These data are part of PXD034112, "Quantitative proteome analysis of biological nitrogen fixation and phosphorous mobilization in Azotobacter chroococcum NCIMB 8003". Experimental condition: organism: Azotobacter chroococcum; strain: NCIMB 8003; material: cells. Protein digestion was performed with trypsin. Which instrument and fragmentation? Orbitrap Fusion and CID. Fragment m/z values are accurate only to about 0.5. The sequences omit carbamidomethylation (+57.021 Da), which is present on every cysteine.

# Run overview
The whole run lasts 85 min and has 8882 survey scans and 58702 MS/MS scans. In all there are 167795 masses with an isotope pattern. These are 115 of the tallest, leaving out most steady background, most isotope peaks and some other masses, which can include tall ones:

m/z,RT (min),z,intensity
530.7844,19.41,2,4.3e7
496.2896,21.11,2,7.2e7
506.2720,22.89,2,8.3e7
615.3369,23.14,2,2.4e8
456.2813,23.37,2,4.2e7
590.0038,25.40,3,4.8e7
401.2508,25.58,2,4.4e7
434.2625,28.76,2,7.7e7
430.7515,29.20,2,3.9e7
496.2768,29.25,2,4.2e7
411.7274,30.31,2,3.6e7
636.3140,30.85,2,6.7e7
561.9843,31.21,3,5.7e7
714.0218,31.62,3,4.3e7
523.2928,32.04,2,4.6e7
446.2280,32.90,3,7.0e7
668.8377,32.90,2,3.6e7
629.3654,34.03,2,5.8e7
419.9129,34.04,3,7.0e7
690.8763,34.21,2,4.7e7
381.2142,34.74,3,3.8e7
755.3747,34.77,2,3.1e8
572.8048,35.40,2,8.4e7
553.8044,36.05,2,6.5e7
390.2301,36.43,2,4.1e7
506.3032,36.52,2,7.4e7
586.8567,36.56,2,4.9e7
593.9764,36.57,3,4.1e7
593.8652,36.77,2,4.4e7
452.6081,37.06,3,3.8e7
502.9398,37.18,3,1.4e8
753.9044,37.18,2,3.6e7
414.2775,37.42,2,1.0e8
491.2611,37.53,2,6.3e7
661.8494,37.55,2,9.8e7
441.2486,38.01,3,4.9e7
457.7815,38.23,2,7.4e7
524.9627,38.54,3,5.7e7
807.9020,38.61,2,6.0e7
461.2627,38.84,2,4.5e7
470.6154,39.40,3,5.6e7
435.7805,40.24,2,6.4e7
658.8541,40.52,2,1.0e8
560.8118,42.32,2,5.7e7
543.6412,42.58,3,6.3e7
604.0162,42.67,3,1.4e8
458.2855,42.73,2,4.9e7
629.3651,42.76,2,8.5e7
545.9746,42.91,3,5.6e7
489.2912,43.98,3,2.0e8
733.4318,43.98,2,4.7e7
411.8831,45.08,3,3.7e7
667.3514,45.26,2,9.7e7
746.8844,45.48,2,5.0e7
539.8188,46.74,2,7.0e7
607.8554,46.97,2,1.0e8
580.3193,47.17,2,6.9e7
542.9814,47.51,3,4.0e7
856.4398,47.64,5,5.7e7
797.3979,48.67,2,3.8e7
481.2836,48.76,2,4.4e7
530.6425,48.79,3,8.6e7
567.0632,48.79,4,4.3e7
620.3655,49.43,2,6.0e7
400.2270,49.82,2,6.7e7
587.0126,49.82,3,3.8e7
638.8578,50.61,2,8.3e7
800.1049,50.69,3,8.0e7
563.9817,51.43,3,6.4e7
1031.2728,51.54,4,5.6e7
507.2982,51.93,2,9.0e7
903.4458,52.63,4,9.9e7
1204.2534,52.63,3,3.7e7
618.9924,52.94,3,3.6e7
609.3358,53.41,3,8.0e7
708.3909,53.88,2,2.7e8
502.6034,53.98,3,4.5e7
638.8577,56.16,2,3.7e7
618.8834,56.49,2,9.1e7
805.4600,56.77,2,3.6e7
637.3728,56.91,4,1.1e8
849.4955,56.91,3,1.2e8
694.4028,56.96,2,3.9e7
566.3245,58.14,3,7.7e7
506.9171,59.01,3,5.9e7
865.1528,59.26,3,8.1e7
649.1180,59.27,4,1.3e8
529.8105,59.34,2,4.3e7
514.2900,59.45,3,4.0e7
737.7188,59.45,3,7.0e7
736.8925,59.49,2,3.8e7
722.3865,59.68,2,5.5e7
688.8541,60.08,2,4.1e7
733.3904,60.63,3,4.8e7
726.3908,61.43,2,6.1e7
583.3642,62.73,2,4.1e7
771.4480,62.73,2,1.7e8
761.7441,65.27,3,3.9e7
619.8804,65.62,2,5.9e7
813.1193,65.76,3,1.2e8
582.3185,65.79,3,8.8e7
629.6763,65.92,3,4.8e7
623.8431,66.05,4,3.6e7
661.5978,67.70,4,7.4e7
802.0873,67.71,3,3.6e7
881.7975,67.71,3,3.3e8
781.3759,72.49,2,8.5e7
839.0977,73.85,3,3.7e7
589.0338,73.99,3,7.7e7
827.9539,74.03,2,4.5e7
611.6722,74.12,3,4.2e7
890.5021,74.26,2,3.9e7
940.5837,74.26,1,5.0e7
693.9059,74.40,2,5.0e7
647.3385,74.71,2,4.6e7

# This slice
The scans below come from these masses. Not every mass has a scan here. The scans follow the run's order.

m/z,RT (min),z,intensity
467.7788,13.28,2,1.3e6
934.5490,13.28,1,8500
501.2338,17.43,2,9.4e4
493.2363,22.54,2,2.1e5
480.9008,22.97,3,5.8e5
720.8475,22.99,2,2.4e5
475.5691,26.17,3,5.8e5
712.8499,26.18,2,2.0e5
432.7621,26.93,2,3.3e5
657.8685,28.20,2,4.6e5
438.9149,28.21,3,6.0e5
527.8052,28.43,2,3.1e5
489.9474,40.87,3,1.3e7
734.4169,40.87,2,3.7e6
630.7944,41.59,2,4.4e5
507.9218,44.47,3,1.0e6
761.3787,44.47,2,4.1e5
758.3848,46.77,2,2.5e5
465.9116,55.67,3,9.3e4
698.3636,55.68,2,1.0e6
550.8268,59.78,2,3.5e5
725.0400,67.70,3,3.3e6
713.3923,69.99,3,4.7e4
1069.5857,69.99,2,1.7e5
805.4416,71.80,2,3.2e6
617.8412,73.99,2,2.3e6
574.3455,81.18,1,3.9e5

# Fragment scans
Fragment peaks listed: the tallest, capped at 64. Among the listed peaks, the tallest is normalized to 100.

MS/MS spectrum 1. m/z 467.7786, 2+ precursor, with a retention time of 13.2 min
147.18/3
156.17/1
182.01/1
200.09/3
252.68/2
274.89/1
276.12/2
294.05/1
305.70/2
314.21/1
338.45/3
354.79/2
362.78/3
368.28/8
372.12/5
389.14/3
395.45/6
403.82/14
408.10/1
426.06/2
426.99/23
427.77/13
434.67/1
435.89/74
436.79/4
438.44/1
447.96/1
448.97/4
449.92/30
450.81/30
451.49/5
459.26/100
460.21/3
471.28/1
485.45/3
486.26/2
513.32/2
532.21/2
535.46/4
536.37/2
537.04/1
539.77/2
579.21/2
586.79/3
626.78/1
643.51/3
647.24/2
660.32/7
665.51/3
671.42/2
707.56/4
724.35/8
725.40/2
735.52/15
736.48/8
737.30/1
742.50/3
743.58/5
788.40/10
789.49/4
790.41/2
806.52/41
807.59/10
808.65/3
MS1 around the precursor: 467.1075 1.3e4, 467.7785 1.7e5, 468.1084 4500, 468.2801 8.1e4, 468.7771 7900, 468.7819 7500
Leading candidate: KAAEIM[Oxidation]KK
Confidence: very likely
Next best: -
Fragment matches:
- parent-H2O²⁺, 459.26
- y7, 806.52
- y6, 735.52
- y7²⁺, 403.82
- b7, 788.40
- y7 M+1, 807.59
- y6 M+1, 736.48
- y6²⁺, 368.28
- b6, 660.32
- y4, 535.46
- b2, 200.09
- b6-NH3, 643.51
- y1, 147.18

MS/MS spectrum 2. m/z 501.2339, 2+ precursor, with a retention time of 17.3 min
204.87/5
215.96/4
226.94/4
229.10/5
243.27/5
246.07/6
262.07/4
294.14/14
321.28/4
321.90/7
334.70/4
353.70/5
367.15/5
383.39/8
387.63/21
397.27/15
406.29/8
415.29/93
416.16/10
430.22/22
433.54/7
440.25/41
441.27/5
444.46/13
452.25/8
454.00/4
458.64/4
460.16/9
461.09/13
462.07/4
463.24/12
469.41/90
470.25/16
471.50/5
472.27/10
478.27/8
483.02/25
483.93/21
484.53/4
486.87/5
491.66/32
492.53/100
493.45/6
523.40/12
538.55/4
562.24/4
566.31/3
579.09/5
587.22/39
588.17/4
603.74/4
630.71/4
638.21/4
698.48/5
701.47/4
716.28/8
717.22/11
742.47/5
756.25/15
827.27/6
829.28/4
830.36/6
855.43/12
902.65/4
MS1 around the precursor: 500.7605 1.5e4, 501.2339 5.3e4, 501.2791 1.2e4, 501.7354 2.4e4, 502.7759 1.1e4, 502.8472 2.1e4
Leading candidate: GDLEM[Oxidation]GHAR
Confidence: near certain
Next best: -
Fragment matches:
- parent-H2O²⁺, 492.53
- b4 or y7²⁺, 415.29
- y4, 440.25
- y5, 587.22
- b4-H2O, 397.27
- b7, 756.25
- y5²⁺, 294.14
- y7-H2O²⁺, 406.29
- y3, 383.39
- y6, 716.28
- y2, 246.07
- b8, 827.27
- y4 M+1, 441.27
- y2-NH3, 229.10
- y5 M+1, 588.17
- b5, 562.24
- y7, 829.28

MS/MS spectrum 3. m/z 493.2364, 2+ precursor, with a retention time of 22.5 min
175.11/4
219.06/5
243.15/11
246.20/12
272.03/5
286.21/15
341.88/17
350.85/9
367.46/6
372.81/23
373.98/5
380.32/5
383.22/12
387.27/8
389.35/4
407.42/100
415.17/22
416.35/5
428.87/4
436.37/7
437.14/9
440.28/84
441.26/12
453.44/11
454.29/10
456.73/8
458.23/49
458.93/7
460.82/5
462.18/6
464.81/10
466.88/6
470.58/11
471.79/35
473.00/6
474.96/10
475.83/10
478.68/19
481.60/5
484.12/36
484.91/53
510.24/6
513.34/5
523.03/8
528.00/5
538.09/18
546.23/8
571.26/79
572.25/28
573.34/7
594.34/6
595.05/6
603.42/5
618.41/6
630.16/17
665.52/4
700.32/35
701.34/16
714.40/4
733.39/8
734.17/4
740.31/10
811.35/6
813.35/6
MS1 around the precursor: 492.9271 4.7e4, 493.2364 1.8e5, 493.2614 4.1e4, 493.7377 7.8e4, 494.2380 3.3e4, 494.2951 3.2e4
Compared with scan 2, this peptide measures about 16.00 Da lighter. The peaks in common include that scan's y2, y3 and y4. Moved by the same mass: scan 2's b5 to 546.23, b7 to 740.31, b8 to 811.35, y5 to 571.26, y6 to 700.32.
Leading candidate: GDLEMGHAR
Confidence: near certain
Next best: -
Fragment matches:
- y7²⁺, 407.42
- y4, 440.28
- y5, 571.26
- parent-H2O²⁺, 484.12
- y6, 700.32
- y5 M+1, 572.25
- b4, 415.17
- y6 M+1, 701.34
- b3 or y5²⁺, 286.21
- y2, 246.20
- y3, 383.22
- y4 M+1, 441.26
- b7, 740.31
- y8²⁺, 464.81
- y6²⁺, 350.85
- b5, 546.23
- b8, 811.35
- y7, 813.35
- b4 M+1, 416.35
- y1, 175.11

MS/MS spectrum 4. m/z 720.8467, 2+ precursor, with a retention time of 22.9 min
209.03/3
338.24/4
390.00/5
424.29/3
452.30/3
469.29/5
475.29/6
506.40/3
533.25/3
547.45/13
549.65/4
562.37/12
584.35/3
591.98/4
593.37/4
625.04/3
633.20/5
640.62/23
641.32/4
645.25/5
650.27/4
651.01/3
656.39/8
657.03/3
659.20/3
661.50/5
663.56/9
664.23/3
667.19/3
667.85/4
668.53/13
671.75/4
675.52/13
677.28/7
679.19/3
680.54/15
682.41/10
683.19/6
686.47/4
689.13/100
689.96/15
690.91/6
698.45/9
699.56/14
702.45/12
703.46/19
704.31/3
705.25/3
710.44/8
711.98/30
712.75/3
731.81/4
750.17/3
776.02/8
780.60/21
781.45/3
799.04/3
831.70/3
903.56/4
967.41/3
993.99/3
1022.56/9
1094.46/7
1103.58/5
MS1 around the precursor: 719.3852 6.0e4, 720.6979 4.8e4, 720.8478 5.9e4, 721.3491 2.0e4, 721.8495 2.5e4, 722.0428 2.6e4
Leading candidate: M[Oxidation]AEANKAFSHYR
Confidence: near certain
Next best: -
Fragment matches:
- parent-H2O²⁺, 711.98
- y6, 780.60
- y9²⁺, 547.45
- y4, 562.37
- y8, 1022.56
- y3, 475.29
- b10, 1103.58
- b6, 661.50
- y2, 338.24
- y6 M+1, 781.45
- b5, 533.25

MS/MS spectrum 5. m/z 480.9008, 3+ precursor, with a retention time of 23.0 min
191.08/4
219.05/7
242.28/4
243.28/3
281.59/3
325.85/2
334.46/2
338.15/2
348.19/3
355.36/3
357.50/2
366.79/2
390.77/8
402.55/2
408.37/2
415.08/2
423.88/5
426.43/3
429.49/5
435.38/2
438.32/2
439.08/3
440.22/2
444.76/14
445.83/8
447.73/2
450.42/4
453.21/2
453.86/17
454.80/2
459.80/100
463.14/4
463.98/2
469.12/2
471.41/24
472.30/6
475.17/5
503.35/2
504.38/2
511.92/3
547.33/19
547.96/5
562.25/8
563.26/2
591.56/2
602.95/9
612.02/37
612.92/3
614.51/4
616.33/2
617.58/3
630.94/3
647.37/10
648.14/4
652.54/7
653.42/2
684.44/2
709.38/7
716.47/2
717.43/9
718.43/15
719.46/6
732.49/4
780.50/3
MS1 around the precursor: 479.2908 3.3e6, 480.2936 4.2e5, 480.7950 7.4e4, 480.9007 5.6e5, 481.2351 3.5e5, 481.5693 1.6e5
The same neutral mass as scan 4, at another charge and at about the same time. Shared peaks include scan 4's y4, y6 and y9²⁺.
Leading candidate: M[Oxidation]AEANKAFSHYR
Confidence: near certain
Next best: -
Fragment matches:
- y10²⁺, 612.02
- y9²⁺, 547.33
- y11²⁺, 647.37
- y10-H2O²⁺, 602.95
- y4, 562.25
- b2, 219.05
- y5, 709.38
- a2, 191.08
- b3, 348.19
- y6, 780.50
- y4 M+1, 563.26

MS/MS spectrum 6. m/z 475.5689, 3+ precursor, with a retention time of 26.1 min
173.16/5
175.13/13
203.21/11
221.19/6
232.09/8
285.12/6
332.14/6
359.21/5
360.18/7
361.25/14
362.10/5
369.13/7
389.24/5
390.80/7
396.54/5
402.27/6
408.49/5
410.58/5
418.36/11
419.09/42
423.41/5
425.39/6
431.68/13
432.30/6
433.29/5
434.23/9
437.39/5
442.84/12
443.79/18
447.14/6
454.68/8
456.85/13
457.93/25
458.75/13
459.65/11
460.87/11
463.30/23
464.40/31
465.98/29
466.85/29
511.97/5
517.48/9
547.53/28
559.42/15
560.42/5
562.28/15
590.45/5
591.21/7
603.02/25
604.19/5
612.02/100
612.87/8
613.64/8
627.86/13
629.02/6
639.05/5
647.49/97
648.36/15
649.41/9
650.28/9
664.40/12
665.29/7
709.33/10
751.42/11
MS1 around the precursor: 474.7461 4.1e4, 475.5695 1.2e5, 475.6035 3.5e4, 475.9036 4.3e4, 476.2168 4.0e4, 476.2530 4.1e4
Compared with scan 5, the neutral mass is about 16.00 Da lighter. The peaks in common include scan 5's y4, y5, y9²⁺, y10²⁺ and y11²⁺. Moved by the same mass: that scan's b2 to 203.21, b3 to 332.14.
Leading candidate: MAEANKAFSHYR
Confidence: near certain
Next best: -
Fragment matches:
- y10²⁺, 612.02
- y11²⁺, 647.49
- y9²⁺, 547.53
- y4, 562.28
- y1, 175.13
- b2, 203.21
- y5, 709.33
- y6²⁺, 390.80
- b3, 332.14
- y8²⁺, 511.97

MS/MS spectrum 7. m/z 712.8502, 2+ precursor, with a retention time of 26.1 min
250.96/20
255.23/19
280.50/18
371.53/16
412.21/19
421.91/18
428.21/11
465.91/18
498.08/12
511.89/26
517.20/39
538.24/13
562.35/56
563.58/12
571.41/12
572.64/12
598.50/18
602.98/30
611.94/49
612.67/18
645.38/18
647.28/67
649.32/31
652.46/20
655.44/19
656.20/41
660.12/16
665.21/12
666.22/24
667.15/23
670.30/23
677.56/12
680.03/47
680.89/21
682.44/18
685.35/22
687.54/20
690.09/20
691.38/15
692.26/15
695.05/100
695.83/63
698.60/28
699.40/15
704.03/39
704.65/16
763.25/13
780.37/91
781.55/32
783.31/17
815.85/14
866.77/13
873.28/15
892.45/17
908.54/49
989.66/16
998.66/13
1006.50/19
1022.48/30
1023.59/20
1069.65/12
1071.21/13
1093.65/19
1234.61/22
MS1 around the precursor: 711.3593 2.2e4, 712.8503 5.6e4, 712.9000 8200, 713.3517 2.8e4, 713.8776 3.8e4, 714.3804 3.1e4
The same neutral mass as scan 6, in a different charge state and at about the same time. Shared peaks include scan 6's y4, y8²⁺, y10²⁺ and y11²⁺.
Leading candidate: MAEANKAFSHYR
Confidence: near certain
Next best: -
Fragment matches:
- y6, 780.37
- y11²⁺, 647.28
- y4, 562.35
- y7, 908.54
- y10²⁺, 611.94
- b5, 517.20
- parent-H2O²⁺, 704.03
- y6 M+1, 781.55
- y8, 1022.48
- y8²⁺, 511.89
- y8 M+1, 1023.59
- y9, 1093.65
- b6, 645.38

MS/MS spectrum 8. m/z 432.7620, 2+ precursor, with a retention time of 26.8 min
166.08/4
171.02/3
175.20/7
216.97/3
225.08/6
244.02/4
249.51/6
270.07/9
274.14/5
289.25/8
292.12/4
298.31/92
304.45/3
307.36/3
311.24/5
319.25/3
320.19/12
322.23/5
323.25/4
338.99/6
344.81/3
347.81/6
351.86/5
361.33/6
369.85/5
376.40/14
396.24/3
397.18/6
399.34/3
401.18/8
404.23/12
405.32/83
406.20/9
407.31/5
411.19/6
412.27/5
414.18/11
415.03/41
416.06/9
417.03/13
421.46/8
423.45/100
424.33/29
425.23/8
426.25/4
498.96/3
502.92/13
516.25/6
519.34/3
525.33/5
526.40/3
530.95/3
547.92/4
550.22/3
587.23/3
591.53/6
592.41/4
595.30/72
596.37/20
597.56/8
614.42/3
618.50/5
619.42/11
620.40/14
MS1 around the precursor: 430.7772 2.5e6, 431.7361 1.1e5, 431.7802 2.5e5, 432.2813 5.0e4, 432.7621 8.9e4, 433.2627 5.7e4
Leading candidate: LGVPHSVR
Confidence: near certain
Next best: -
Fragment matches:
- parent-H2O²⁺, 423.45
- y5²⁺, 298.31
- y5, 595.30
- y5 M+1, 596.37
- y7²⁺, 376.40
- b3, 270.07
- y1, 175.20
- y3, 361.33
- y2, 274.14

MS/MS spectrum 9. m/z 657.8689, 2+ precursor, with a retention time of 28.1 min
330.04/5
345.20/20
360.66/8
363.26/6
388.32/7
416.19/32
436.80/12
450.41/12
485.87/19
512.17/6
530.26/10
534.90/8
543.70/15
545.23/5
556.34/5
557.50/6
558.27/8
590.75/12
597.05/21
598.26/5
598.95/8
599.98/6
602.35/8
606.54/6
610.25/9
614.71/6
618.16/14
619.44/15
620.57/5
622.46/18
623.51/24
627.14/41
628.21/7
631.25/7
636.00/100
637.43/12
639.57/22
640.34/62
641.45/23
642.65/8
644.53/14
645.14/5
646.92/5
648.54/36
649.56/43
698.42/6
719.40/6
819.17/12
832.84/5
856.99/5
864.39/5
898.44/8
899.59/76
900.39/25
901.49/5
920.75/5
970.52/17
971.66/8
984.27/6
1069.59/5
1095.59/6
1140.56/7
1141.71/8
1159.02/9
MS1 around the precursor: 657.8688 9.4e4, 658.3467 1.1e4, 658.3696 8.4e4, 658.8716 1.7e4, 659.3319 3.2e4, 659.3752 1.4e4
Leading candidate: TTGRPTLNEVAR
Confidence: very likely
Next best: -
Fragment matches:
- y8, 899.59
- parent-H2O²⁺, 648.54
- b4, 416.19
- y3, 345.20
- b9²⁺, 485.87
- b9, 970.52
- y8²⁺, 450.41
- b9 M+1, 971.66
- b11, 1140.56
- a4, 388.32
- y10-NH3, 1095.59
- b10, 1069.59

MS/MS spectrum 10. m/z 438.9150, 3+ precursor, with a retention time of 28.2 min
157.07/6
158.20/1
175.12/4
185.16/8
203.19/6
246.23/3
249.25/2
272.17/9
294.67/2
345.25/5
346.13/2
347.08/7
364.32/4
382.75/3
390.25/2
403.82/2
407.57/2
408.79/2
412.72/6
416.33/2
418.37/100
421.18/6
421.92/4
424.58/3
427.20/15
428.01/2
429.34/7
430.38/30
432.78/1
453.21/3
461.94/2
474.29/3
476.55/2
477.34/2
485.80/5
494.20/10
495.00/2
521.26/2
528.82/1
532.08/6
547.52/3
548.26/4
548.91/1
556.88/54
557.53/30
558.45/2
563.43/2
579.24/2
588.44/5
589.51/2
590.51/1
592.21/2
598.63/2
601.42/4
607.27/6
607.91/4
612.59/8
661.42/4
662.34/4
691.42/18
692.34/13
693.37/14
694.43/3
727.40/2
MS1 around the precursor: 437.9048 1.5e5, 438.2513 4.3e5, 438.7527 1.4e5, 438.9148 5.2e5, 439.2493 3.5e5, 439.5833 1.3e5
Leading candidate: TTGRPTLNEVAR
Confidence: near certain
Next best: -
Fragment matches:
- y10²⁺, 556.88
- b2-H2O, 185.16
- b2, 203.19
- y3, 345.25
- y5, 588.44
- b7²⁺, 364.32
- y4, 474.29
- y2, 246.23
- b7, 727.40
- y5 M+1, 589.51

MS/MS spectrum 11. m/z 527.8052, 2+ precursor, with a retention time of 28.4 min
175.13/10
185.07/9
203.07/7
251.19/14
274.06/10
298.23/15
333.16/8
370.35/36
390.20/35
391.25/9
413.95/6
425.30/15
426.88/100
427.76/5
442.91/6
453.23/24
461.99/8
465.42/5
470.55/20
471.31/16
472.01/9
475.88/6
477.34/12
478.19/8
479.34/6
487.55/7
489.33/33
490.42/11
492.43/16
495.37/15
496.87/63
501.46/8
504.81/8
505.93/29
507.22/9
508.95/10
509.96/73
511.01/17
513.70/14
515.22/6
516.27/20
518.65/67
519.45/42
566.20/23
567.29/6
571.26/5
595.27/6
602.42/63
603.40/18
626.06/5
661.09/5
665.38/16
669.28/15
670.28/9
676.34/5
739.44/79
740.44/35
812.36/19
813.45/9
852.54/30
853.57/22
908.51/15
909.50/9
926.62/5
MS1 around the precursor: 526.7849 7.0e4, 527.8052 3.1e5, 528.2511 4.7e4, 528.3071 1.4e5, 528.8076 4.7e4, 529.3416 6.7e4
Leading candidate: TTIHLVGGEK
Confidence: near certain
Next best: -
Fragment matches:
- y8²⁺, 426.88
- y7, 739.44
- parent-H2O²⁺, 518.65
- y6, 602.42
- y7²⁺, 370.35
- y7 M+1, 740.44
- y4, 390.20
- y5, 489.33
- y8, 852.54
- b4, 453.23
- b5, 566.20
- y6 M+1, 603.40
- b6, 665.38
- a4, 425.30
- b3-H2O, 298.23
- b9, 908.51
- y9²⁺, 477.34
- y5 M+1, 490.42
- a2, 175.13
- y4 M+1, 391.25
- b2-H2O, 185.07
- b9 M+1, 909.50
- y3, 333.16
- b2, 203.07
- b5 M+1, 567.29

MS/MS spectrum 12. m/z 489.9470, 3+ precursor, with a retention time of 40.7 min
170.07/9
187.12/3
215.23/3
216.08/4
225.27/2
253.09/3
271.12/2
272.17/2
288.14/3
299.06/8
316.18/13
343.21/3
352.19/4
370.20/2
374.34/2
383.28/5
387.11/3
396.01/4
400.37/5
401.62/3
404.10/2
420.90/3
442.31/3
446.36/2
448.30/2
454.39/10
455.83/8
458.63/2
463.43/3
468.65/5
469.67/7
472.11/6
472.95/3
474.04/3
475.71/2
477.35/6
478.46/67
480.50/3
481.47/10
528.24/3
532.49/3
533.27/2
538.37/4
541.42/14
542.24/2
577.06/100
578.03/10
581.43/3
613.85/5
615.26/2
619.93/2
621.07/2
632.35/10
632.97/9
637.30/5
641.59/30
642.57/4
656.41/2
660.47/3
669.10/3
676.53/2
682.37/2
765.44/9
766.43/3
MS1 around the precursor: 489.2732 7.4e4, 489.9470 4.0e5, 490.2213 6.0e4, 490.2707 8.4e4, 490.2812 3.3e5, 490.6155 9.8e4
Leading candidate: WEAQIALQKQPR
Confidence: near certain
Next best: -
Fragment matches:
- y10²⁺, 577.06
- y11²⁺, 641.59
- y9²⁺, 541.42
- b2, 316.18
- y11-H2O²⁺, 632.35
- y3, 400.37
- y4, 528.24
- b3, 387.11
- a2, 288.14
- y5, 656.41

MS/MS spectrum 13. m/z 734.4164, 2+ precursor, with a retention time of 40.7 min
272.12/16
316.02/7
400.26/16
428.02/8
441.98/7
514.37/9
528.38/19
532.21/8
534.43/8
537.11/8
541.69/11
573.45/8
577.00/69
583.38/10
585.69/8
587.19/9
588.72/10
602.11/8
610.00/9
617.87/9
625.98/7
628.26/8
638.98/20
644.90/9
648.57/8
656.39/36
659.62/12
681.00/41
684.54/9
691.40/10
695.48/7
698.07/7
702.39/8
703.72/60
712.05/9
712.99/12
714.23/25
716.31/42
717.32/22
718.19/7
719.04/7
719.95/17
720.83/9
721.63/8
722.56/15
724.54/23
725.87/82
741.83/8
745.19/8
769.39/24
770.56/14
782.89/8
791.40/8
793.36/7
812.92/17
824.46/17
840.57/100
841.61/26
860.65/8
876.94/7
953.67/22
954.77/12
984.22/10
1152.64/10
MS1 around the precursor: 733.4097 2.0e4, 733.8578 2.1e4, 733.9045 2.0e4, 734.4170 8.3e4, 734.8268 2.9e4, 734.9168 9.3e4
Same neutral mass as scan 12, at another charge and at about the same time. Shared peaks include scan 12's b2, y3, y4, y5 and y10²⁺.
Leading candidate: WEAQIALQKQPR
Confidence: near certain
Next best: -
Fragment matches:
- y7, 840.57
- parent-H2O²⁺, 725.87
- y10²⁺, 577.00
- y5, 656.39
- y7 M+1, 841.61
- y6, 769.39
- y8, 953.67
- y4, 528.38
- y3, 400.26
- y2, 272.12
- y6 M+1, 770.56
- y8 M+1, 954.77
- y10, 1152.64
- b5, 628.26
- b2, 316.02

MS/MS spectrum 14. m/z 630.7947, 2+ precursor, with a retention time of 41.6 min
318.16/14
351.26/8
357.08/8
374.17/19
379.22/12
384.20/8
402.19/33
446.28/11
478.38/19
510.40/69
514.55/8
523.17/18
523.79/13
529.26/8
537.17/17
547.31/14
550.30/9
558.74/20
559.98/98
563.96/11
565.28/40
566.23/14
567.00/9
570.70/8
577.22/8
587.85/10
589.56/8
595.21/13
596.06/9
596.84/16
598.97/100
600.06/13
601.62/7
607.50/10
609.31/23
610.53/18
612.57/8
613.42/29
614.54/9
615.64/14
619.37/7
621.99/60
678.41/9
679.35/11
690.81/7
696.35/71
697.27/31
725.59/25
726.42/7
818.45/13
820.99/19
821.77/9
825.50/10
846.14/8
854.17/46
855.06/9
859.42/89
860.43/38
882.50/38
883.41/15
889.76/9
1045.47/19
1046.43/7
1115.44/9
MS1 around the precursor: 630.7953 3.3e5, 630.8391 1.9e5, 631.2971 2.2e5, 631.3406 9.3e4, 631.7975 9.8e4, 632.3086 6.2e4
Leading candidate: SGAWYSYQGNK
Confidence: near certain
Next best: -
Fragment matches:
- y7, 859.42
- y6, 696.35
- parent-H2O²⁺, 621.99
- b5, 565.28
- y7 M+1, 860.43
- b4, 402.19
- y6 M+1, 697.27
- y5, 609.31
- y9²⁺, 558.74
- y8, 1045.47
- a4, 374.17
- b5 M+1, 566.23
- b5-H2O, 547.31
- y3, 318.16
- y4, 446.28
- y6-NH3, 679.35
- b4-H2O, 384.20
- y8 M+1, 1046.43

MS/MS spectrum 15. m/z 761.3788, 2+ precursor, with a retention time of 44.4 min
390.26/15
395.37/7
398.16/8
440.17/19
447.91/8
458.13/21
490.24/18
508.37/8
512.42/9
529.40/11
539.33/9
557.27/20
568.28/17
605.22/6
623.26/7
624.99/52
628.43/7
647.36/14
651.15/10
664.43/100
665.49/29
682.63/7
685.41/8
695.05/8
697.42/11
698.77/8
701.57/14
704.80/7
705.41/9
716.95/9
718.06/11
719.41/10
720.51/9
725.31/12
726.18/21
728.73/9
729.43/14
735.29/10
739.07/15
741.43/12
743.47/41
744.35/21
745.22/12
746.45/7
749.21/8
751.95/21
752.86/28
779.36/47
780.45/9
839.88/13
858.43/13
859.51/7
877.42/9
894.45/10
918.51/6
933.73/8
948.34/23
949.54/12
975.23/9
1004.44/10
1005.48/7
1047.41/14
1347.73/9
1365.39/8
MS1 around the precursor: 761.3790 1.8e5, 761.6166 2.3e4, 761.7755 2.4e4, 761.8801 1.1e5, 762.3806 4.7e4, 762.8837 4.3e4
Leading candidate: SGELAVADDFGRER
Confidence: near certain
Next best: -
Fragment matches:
- y5, 664.43
- y11²⁺, 624.99
- y6, 779.36
- b8, 743.47
- y5 M+1, 665.49
- y8-NH3, 948.34
- b5, 458.13
- b8 M+1, 744.35
- b6, 557.27
- b5-H2O, 440.17
- y10²⁺, 568.28
- y9-NH3, 1047.41
- y5-NH3, 647.36
- b9, 858.43
- b8-H2O, 725.31
- y8-NH3 M+1, 949.54
- a6, 529.40
- y13²⁺, 718.06
- y7, 894.45
- b6-H2O, 539.33
- y7-NH3, 877.42
- y6 M+1, 780.45
- b13, 1347.73
- y7²⁺, 447.91
- b9 M+1, 859.51
- b7, 628.43

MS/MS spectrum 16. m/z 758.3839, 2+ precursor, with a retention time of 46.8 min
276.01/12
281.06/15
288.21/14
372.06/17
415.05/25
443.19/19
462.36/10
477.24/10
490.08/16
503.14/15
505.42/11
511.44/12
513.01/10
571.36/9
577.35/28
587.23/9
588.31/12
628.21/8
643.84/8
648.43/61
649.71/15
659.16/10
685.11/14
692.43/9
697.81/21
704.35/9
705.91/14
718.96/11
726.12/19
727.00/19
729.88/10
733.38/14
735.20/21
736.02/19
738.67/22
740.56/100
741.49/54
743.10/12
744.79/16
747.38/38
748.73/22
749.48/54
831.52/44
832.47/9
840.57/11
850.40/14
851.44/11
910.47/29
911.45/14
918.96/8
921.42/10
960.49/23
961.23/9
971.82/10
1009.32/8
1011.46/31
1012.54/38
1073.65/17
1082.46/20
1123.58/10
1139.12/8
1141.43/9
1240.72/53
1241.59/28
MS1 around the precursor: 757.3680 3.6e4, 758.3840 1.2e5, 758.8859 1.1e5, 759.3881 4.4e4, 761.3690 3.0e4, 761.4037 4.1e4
Leading candidate: FQGTATYVASDSLR
Confidence: near certain
Next best: -
Fragment matches:
- y6, 648.43
- parent-H2O²⁺, 749.48
- y12, 1240.72
- y7, 747.38
- y9, 1011.46
- y8, 910.47
- y5, 577.35
- y12 M+1, 1241.59
- y10, 1082.46
- y4, 490.08
- y2, 288.21
- y8 M+1, 911.45
- y13²⁺, 685.11
- b8-H2O, 850.40
- b6-H2O, 588.31
- b2, 276.01
- b5, 505.42
- b9-H2O, 921.42
- a5, 477.24
- b11-H2O, 1123.58
- b11, 1141.43

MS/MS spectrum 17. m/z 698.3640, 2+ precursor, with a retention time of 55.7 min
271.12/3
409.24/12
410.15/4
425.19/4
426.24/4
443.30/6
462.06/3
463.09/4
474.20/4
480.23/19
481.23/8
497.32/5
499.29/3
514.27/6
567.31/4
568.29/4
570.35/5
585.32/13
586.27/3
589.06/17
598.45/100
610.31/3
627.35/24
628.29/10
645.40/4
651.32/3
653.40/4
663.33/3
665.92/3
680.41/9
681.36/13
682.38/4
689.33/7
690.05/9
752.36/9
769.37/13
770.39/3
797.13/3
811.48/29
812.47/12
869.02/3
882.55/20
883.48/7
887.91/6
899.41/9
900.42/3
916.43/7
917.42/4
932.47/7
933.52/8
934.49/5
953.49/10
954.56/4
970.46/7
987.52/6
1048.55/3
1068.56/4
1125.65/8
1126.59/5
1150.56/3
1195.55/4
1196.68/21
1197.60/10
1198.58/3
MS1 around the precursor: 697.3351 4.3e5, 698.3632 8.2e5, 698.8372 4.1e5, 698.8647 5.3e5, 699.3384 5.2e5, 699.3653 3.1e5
Leading candidate: AQAGDAAIAFAYAR
Confidence: near certain
Next best: -
Fragment matches:
- y12²⁺, 598.45
- y7, 811.48
- y5, 627.35
- y12, 1196.68
- y8, 882.55
- y4, 480.23
- b7, 585.32
- b8-NH3 or y6-NH3, 681.36
- b9, 769.37
- y3, 409.24
- y7 M+1, 812.47
- y5 M+1, 628.29
- y12 M+1, 1197.60
- y9, 953.49
- b10-NH3, 899.41
- b8-H2O or y6-H2O, 680.41
- b9-NH3, 752.36
- y11, 1125.65
- y4 M+1, 481.23
- y8 M+1, 883.48
- b11-NH3, 970.46
- b10, 916.43
- b6, 514.27
- b11, 987.52
- b5, 443.30
- b6-NH3, 497.32
- y11 M+1, 1126.59
- y3 M+1, 410.15
- b7-NH3, 568.29
- b5-H2O, 425.19
- y9 M+1, 954.56
- y10, 1068.56
- b7-H2O, 567.31
- b10 M+1, 917.42
- b12, 1150.56
- y5-NH3, 610.31
- b9 M+1, 770.39
- b7 M+1, 586.27
- b10-NH3 M+1, 900.42
- b3, 271.12

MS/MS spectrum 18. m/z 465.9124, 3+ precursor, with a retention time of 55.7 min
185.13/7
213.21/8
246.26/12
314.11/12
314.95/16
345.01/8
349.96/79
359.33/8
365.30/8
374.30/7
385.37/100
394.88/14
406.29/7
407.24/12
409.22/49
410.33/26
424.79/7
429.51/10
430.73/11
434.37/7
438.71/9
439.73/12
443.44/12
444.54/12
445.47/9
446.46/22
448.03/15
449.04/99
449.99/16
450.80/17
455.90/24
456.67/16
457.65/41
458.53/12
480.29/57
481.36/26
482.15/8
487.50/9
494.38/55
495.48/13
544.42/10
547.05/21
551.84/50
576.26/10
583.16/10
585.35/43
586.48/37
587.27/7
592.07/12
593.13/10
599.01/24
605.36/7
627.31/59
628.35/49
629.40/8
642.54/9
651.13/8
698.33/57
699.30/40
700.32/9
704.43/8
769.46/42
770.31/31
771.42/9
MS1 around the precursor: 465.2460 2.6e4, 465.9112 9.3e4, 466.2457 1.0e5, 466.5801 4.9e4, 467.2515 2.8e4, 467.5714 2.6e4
Same neutral mass as scan 17, at another charge and at about the same time. Recurring here: scan 17's b7, b9, y3, y4 and y5.
Leading candidate: AQAGDAAIAFAYAR
Confidence: near certain
Next best: -
Fragment matches:
- b9²⁺, 385.37
- b8²⁺, 349.96
- y5, 627.31
- y4, 480.29
- y6 or b8, 698.33
- b11²⁺, 494.38
- y3, 409.22
- b7, 585.35
- b9, 769.46
- y12²⁺, 599.01
- y2, 246.26
- b12²⁺, 576.26
- y7²⁺, 406.29

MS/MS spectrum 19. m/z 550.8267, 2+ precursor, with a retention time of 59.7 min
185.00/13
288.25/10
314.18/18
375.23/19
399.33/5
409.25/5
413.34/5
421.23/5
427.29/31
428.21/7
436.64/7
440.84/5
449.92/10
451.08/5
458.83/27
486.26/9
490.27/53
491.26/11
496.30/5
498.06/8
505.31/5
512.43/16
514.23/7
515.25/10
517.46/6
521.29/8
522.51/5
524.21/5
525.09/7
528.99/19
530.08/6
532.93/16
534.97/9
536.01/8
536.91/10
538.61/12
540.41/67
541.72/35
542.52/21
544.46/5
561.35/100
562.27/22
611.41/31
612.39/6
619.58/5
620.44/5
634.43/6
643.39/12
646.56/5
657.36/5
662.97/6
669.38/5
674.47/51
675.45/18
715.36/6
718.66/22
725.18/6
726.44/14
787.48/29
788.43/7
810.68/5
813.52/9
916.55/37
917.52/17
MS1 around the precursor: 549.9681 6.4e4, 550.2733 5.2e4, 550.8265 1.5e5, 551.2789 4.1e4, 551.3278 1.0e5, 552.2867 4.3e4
Leading candidate: AIELLADSIR
Confidence: likely
Next best: AIEILADSIR - long shot
The sequence fits with Ile and with Leu.
Fragment matches (top candidate):
- y5, 561.35
- b5, 540.41
- y4, 490.27
- y6, 674.47
- y8, 916.55
- parent-H2O²⁺, 541.72
- b4, 427.29
- b6, 611.41
- y7, 787.48
- y8²⁺, 458.83
- y5 M+1, 562.27
- y3, 375.23
- b3, 314.18
- y6 M+1, 675.45
- y8 M+1, 917.52
- b7, 726.44
- y4 M+1, 491.26
- y9²⁺, 515.25
- y2, 288.25
- y8-H2O²⁺, 449.92
- b8, 813.52
- b4 M+1, 428.21
- y7 M+1, 788.43
- b6 M+1, 612.39
- a4, 399.33
- b4-H2O, 409.25
- y6-NH3, 657.36

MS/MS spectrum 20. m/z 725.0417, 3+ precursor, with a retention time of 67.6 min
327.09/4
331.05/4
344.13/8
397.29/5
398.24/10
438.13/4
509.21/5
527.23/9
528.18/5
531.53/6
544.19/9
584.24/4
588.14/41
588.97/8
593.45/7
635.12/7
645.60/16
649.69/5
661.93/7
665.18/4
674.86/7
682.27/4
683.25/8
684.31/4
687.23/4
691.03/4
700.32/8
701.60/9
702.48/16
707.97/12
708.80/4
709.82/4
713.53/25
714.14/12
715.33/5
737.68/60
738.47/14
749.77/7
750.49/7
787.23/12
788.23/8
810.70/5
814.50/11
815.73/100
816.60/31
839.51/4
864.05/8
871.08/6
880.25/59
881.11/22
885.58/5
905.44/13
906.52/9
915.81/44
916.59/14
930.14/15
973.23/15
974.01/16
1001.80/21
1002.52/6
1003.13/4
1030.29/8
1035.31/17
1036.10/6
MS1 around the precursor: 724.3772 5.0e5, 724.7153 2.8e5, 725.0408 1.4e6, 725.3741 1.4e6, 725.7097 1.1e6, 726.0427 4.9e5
Leading candidate: NGGDAEGVALDLRPWVYGQR
Confidence: near certain
Next best: -
Fragment matches:
- y14²⁺, 815.73
- y12²⁺, 737.68
- y15²⁺, 880.25
- y16²⁺, 915.81
- y9²⁺, 588.14
- y18²⁺, 1001.80
- y10²⁺, 645.60
- y17²⁺, 973.23
- y7, 905.44
- y13²⁺, 787.23
- b6-NH3, 527.23
- b6, 544.19
- y7 M+1, 906.52
- b14²⁺ or b8-NH3, 683.25
- y19²⁺, 1030.29
- b4, 344.13
- b8, 700.32
- b7-NH3, 584.24
- b4-NH3, 327.09
- b8-H2O, 682.27

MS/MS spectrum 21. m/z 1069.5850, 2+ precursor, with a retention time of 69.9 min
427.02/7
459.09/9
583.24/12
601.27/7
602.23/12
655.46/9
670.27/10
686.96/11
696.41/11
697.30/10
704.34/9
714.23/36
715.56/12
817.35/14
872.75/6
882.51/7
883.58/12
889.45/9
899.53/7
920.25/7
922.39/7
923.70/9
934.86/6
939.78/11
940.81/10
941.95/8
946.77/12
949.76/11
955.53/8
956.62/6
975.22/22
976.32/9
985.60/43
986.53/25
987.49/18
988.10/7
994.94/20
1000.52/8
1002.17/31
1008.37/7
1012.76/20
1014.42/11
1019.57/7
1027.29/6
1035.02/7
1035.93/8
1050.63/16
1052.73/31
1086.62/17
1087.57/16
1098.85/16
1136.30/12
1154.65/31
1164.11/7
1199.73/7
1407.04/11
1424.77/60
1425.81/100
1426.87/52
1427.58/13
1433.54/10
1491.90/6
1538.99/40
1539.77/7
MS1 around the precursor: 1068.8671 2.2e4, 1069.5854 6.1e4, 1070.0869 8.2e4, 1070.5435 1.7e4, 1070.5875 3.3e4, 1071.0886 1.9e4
Leading candidate: LTDDGVLPAGLTPAIQVENSK
Confidence: very likely
Next best: -
Fragment matches:
- y14, 1424.77
- y9, 985.60
- b7, 714.23
- b11, 1052.73
- y9 M+1, 986.53
- y10, 1086.62
- y7, 817.35
- b6-H2O, 583.24
- b7-H2O, 696.41
- y6, 704.34
- b6, 601.27
- y11, 1199.73
- b4-H2O, 427.02
- b9, 882.51

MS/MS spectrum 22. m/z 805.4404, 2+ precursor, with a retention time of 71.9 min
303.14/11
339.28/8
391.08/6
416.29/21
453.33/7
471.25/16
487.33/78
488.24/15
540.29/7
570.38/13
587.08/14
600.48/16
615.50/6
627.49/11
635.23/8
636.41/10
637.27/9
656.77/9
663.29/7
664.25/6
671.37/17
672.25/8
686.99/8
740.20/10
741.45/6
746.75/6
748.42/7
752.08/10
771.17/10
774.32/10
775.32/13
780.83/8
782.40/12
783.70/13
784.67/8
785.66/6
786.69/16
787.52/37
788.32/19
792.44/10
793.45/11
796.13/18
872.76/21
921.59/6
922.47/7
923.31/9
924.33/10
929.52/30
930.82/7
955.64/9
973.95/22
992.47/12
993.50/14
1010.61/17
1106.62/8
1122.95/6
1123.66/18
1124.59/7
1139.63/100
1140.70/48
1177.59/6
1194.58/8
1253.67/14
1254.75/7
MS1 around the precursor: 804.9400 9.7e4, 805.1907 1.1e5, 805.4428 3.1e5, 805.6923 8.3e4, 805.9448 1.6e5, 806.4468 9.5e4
Leading candidate: ENLNPIEEAIALQR
Confidence: toss-up
Next best: ENLNPLEEALALQR - toss-up
The sequence fits with Ile and with Leu.
Fragment matches (top candidate):
- y10, 1139.63
- y4, 487.33
- y10 M+1, 1140.70
- y8, 929.52
- y3, 416.29
- b10, 1123.66
- b9, 1010.61
- y6, 671.37
- b4, 471.25
- y5, 600.48
- y4 M+1, 488.24
- b9-NH3, 993.50
- y11, 1253.67
- y10²⁺, 570.38
- a7 or y7-H2O, 782.40
- b9-H2O, 992.47
- y11²⁺, 627.49
- b7-NH3, 793.45
- y2, 303.14
- b7-H2O, 792.44
- b3-H2O, 339.28
- b10-NH3, 1106.62
- y6 M+1, 672.25
- b11, 1194.58
- b10 M+1, 1124.59
- b8-NH3, 922.47
- a5, 540.29
- b6-H2O, 663.29
- b4-H2O, 453.33
- y11 M+1, 1254.75
- b11-NH3, 1177.59
- b8-H2O, 921.59

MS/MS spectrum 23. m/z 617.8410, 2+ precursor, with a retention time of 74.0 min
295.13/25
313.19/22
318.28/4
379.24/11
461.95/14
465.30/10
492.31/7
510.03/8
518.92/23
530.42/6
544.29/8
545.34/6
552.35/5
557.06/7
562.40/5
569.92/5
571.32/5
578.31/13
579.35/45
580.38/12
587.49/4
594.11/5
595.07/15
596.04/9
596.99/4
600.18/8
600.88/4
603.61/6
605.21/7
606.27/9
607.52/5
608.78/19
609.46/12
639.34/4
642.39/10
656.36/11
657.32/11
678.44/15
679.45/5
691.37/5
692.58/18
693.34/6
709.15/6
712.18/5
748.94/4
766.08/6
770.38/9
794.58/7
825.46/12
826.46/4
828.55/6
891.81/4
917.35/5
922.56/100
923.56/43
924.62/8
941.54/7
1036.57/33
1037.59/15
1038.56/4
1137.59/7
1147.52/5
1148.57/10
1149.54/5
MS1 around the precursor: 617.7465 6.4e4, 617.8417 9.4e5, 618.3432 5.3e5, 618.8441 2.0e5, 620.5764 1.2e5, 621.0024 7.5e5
Leading candidate: PTNPFVSLFGR
Confidence: near certain
Next best: -
Fragment matches:
- y8, 922.56
- y5, 579.35
- y8 M+1, 923.56
- y9, 1036.57
- b3-H2O, 295.13
- y9²⁺, 518.92
- b3, 313.19
- parent-H2O²⁺, 608.78
- y6, 678.44
- y9 M+1, 1037.59
- y8²⁺, 461.95
- y7, 825.46
- y5 M+1, 580.38
- y3, 379.24
- b6, 656.36
- y4, 492.31
- y10, 1137.59
- y6 M+1, 679.45
- y5-NH3, 562.40
- b6-NH3, 639.34
- y7 M+1, 826.46

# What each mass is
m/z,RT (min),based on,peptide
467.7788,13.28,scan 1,KAAEIM[Oxidation]KK
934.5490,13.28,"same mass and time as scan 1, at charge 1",KAAEIM[Oxidation]KK
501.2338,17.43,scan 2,GDLEM[Oxidation]GHAR
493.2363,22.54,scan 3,GDLEMGHAR
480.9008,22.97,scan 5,M[Oxidation]AEANKAFSHYR
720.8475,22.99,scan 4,M[Oxidation]AEANKAFSHYR
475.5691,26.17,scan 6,MAEANKAFSHYR
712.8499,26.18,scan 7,MAEANKAFSHYR
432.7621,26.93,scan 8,LGVPHSVR
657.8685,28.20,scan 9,TTGRPTLNEVAR
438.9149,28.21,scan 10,TTGRPTLNEVAR
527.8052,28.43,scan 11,TTIHLVGGEK
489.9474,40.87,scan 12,WEAQIALQKQPR
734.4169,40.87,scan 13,WEAQIALQKQPR
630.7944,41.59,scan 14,SGAWYSYQGNK
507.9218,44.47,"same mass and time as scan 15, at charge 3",SGELAVADDFGRER
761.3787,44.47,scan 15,SGELAVADDFGRER
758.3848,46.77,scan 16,FQGTATYVASDSLR
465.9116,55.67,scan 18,AQAGDAAIAFAYAR
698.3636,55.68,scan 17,AQAGDAAIAFAYAR
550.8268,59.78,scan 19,AIELLADSIR (I or L uncertain)
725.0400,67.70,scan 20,NGGDAEGVALDLRPWVYGQR
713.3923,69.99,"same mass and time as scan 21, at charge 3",LTDDGVLPAGLTPAIQVENSK
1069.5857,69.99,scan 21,LTDDGVLPAGLTPAIQVENSK
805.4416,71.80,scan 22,ENLNPIEEAIALQR (I or L uncertain)
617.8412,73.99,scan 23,PTNPFVSLFGR
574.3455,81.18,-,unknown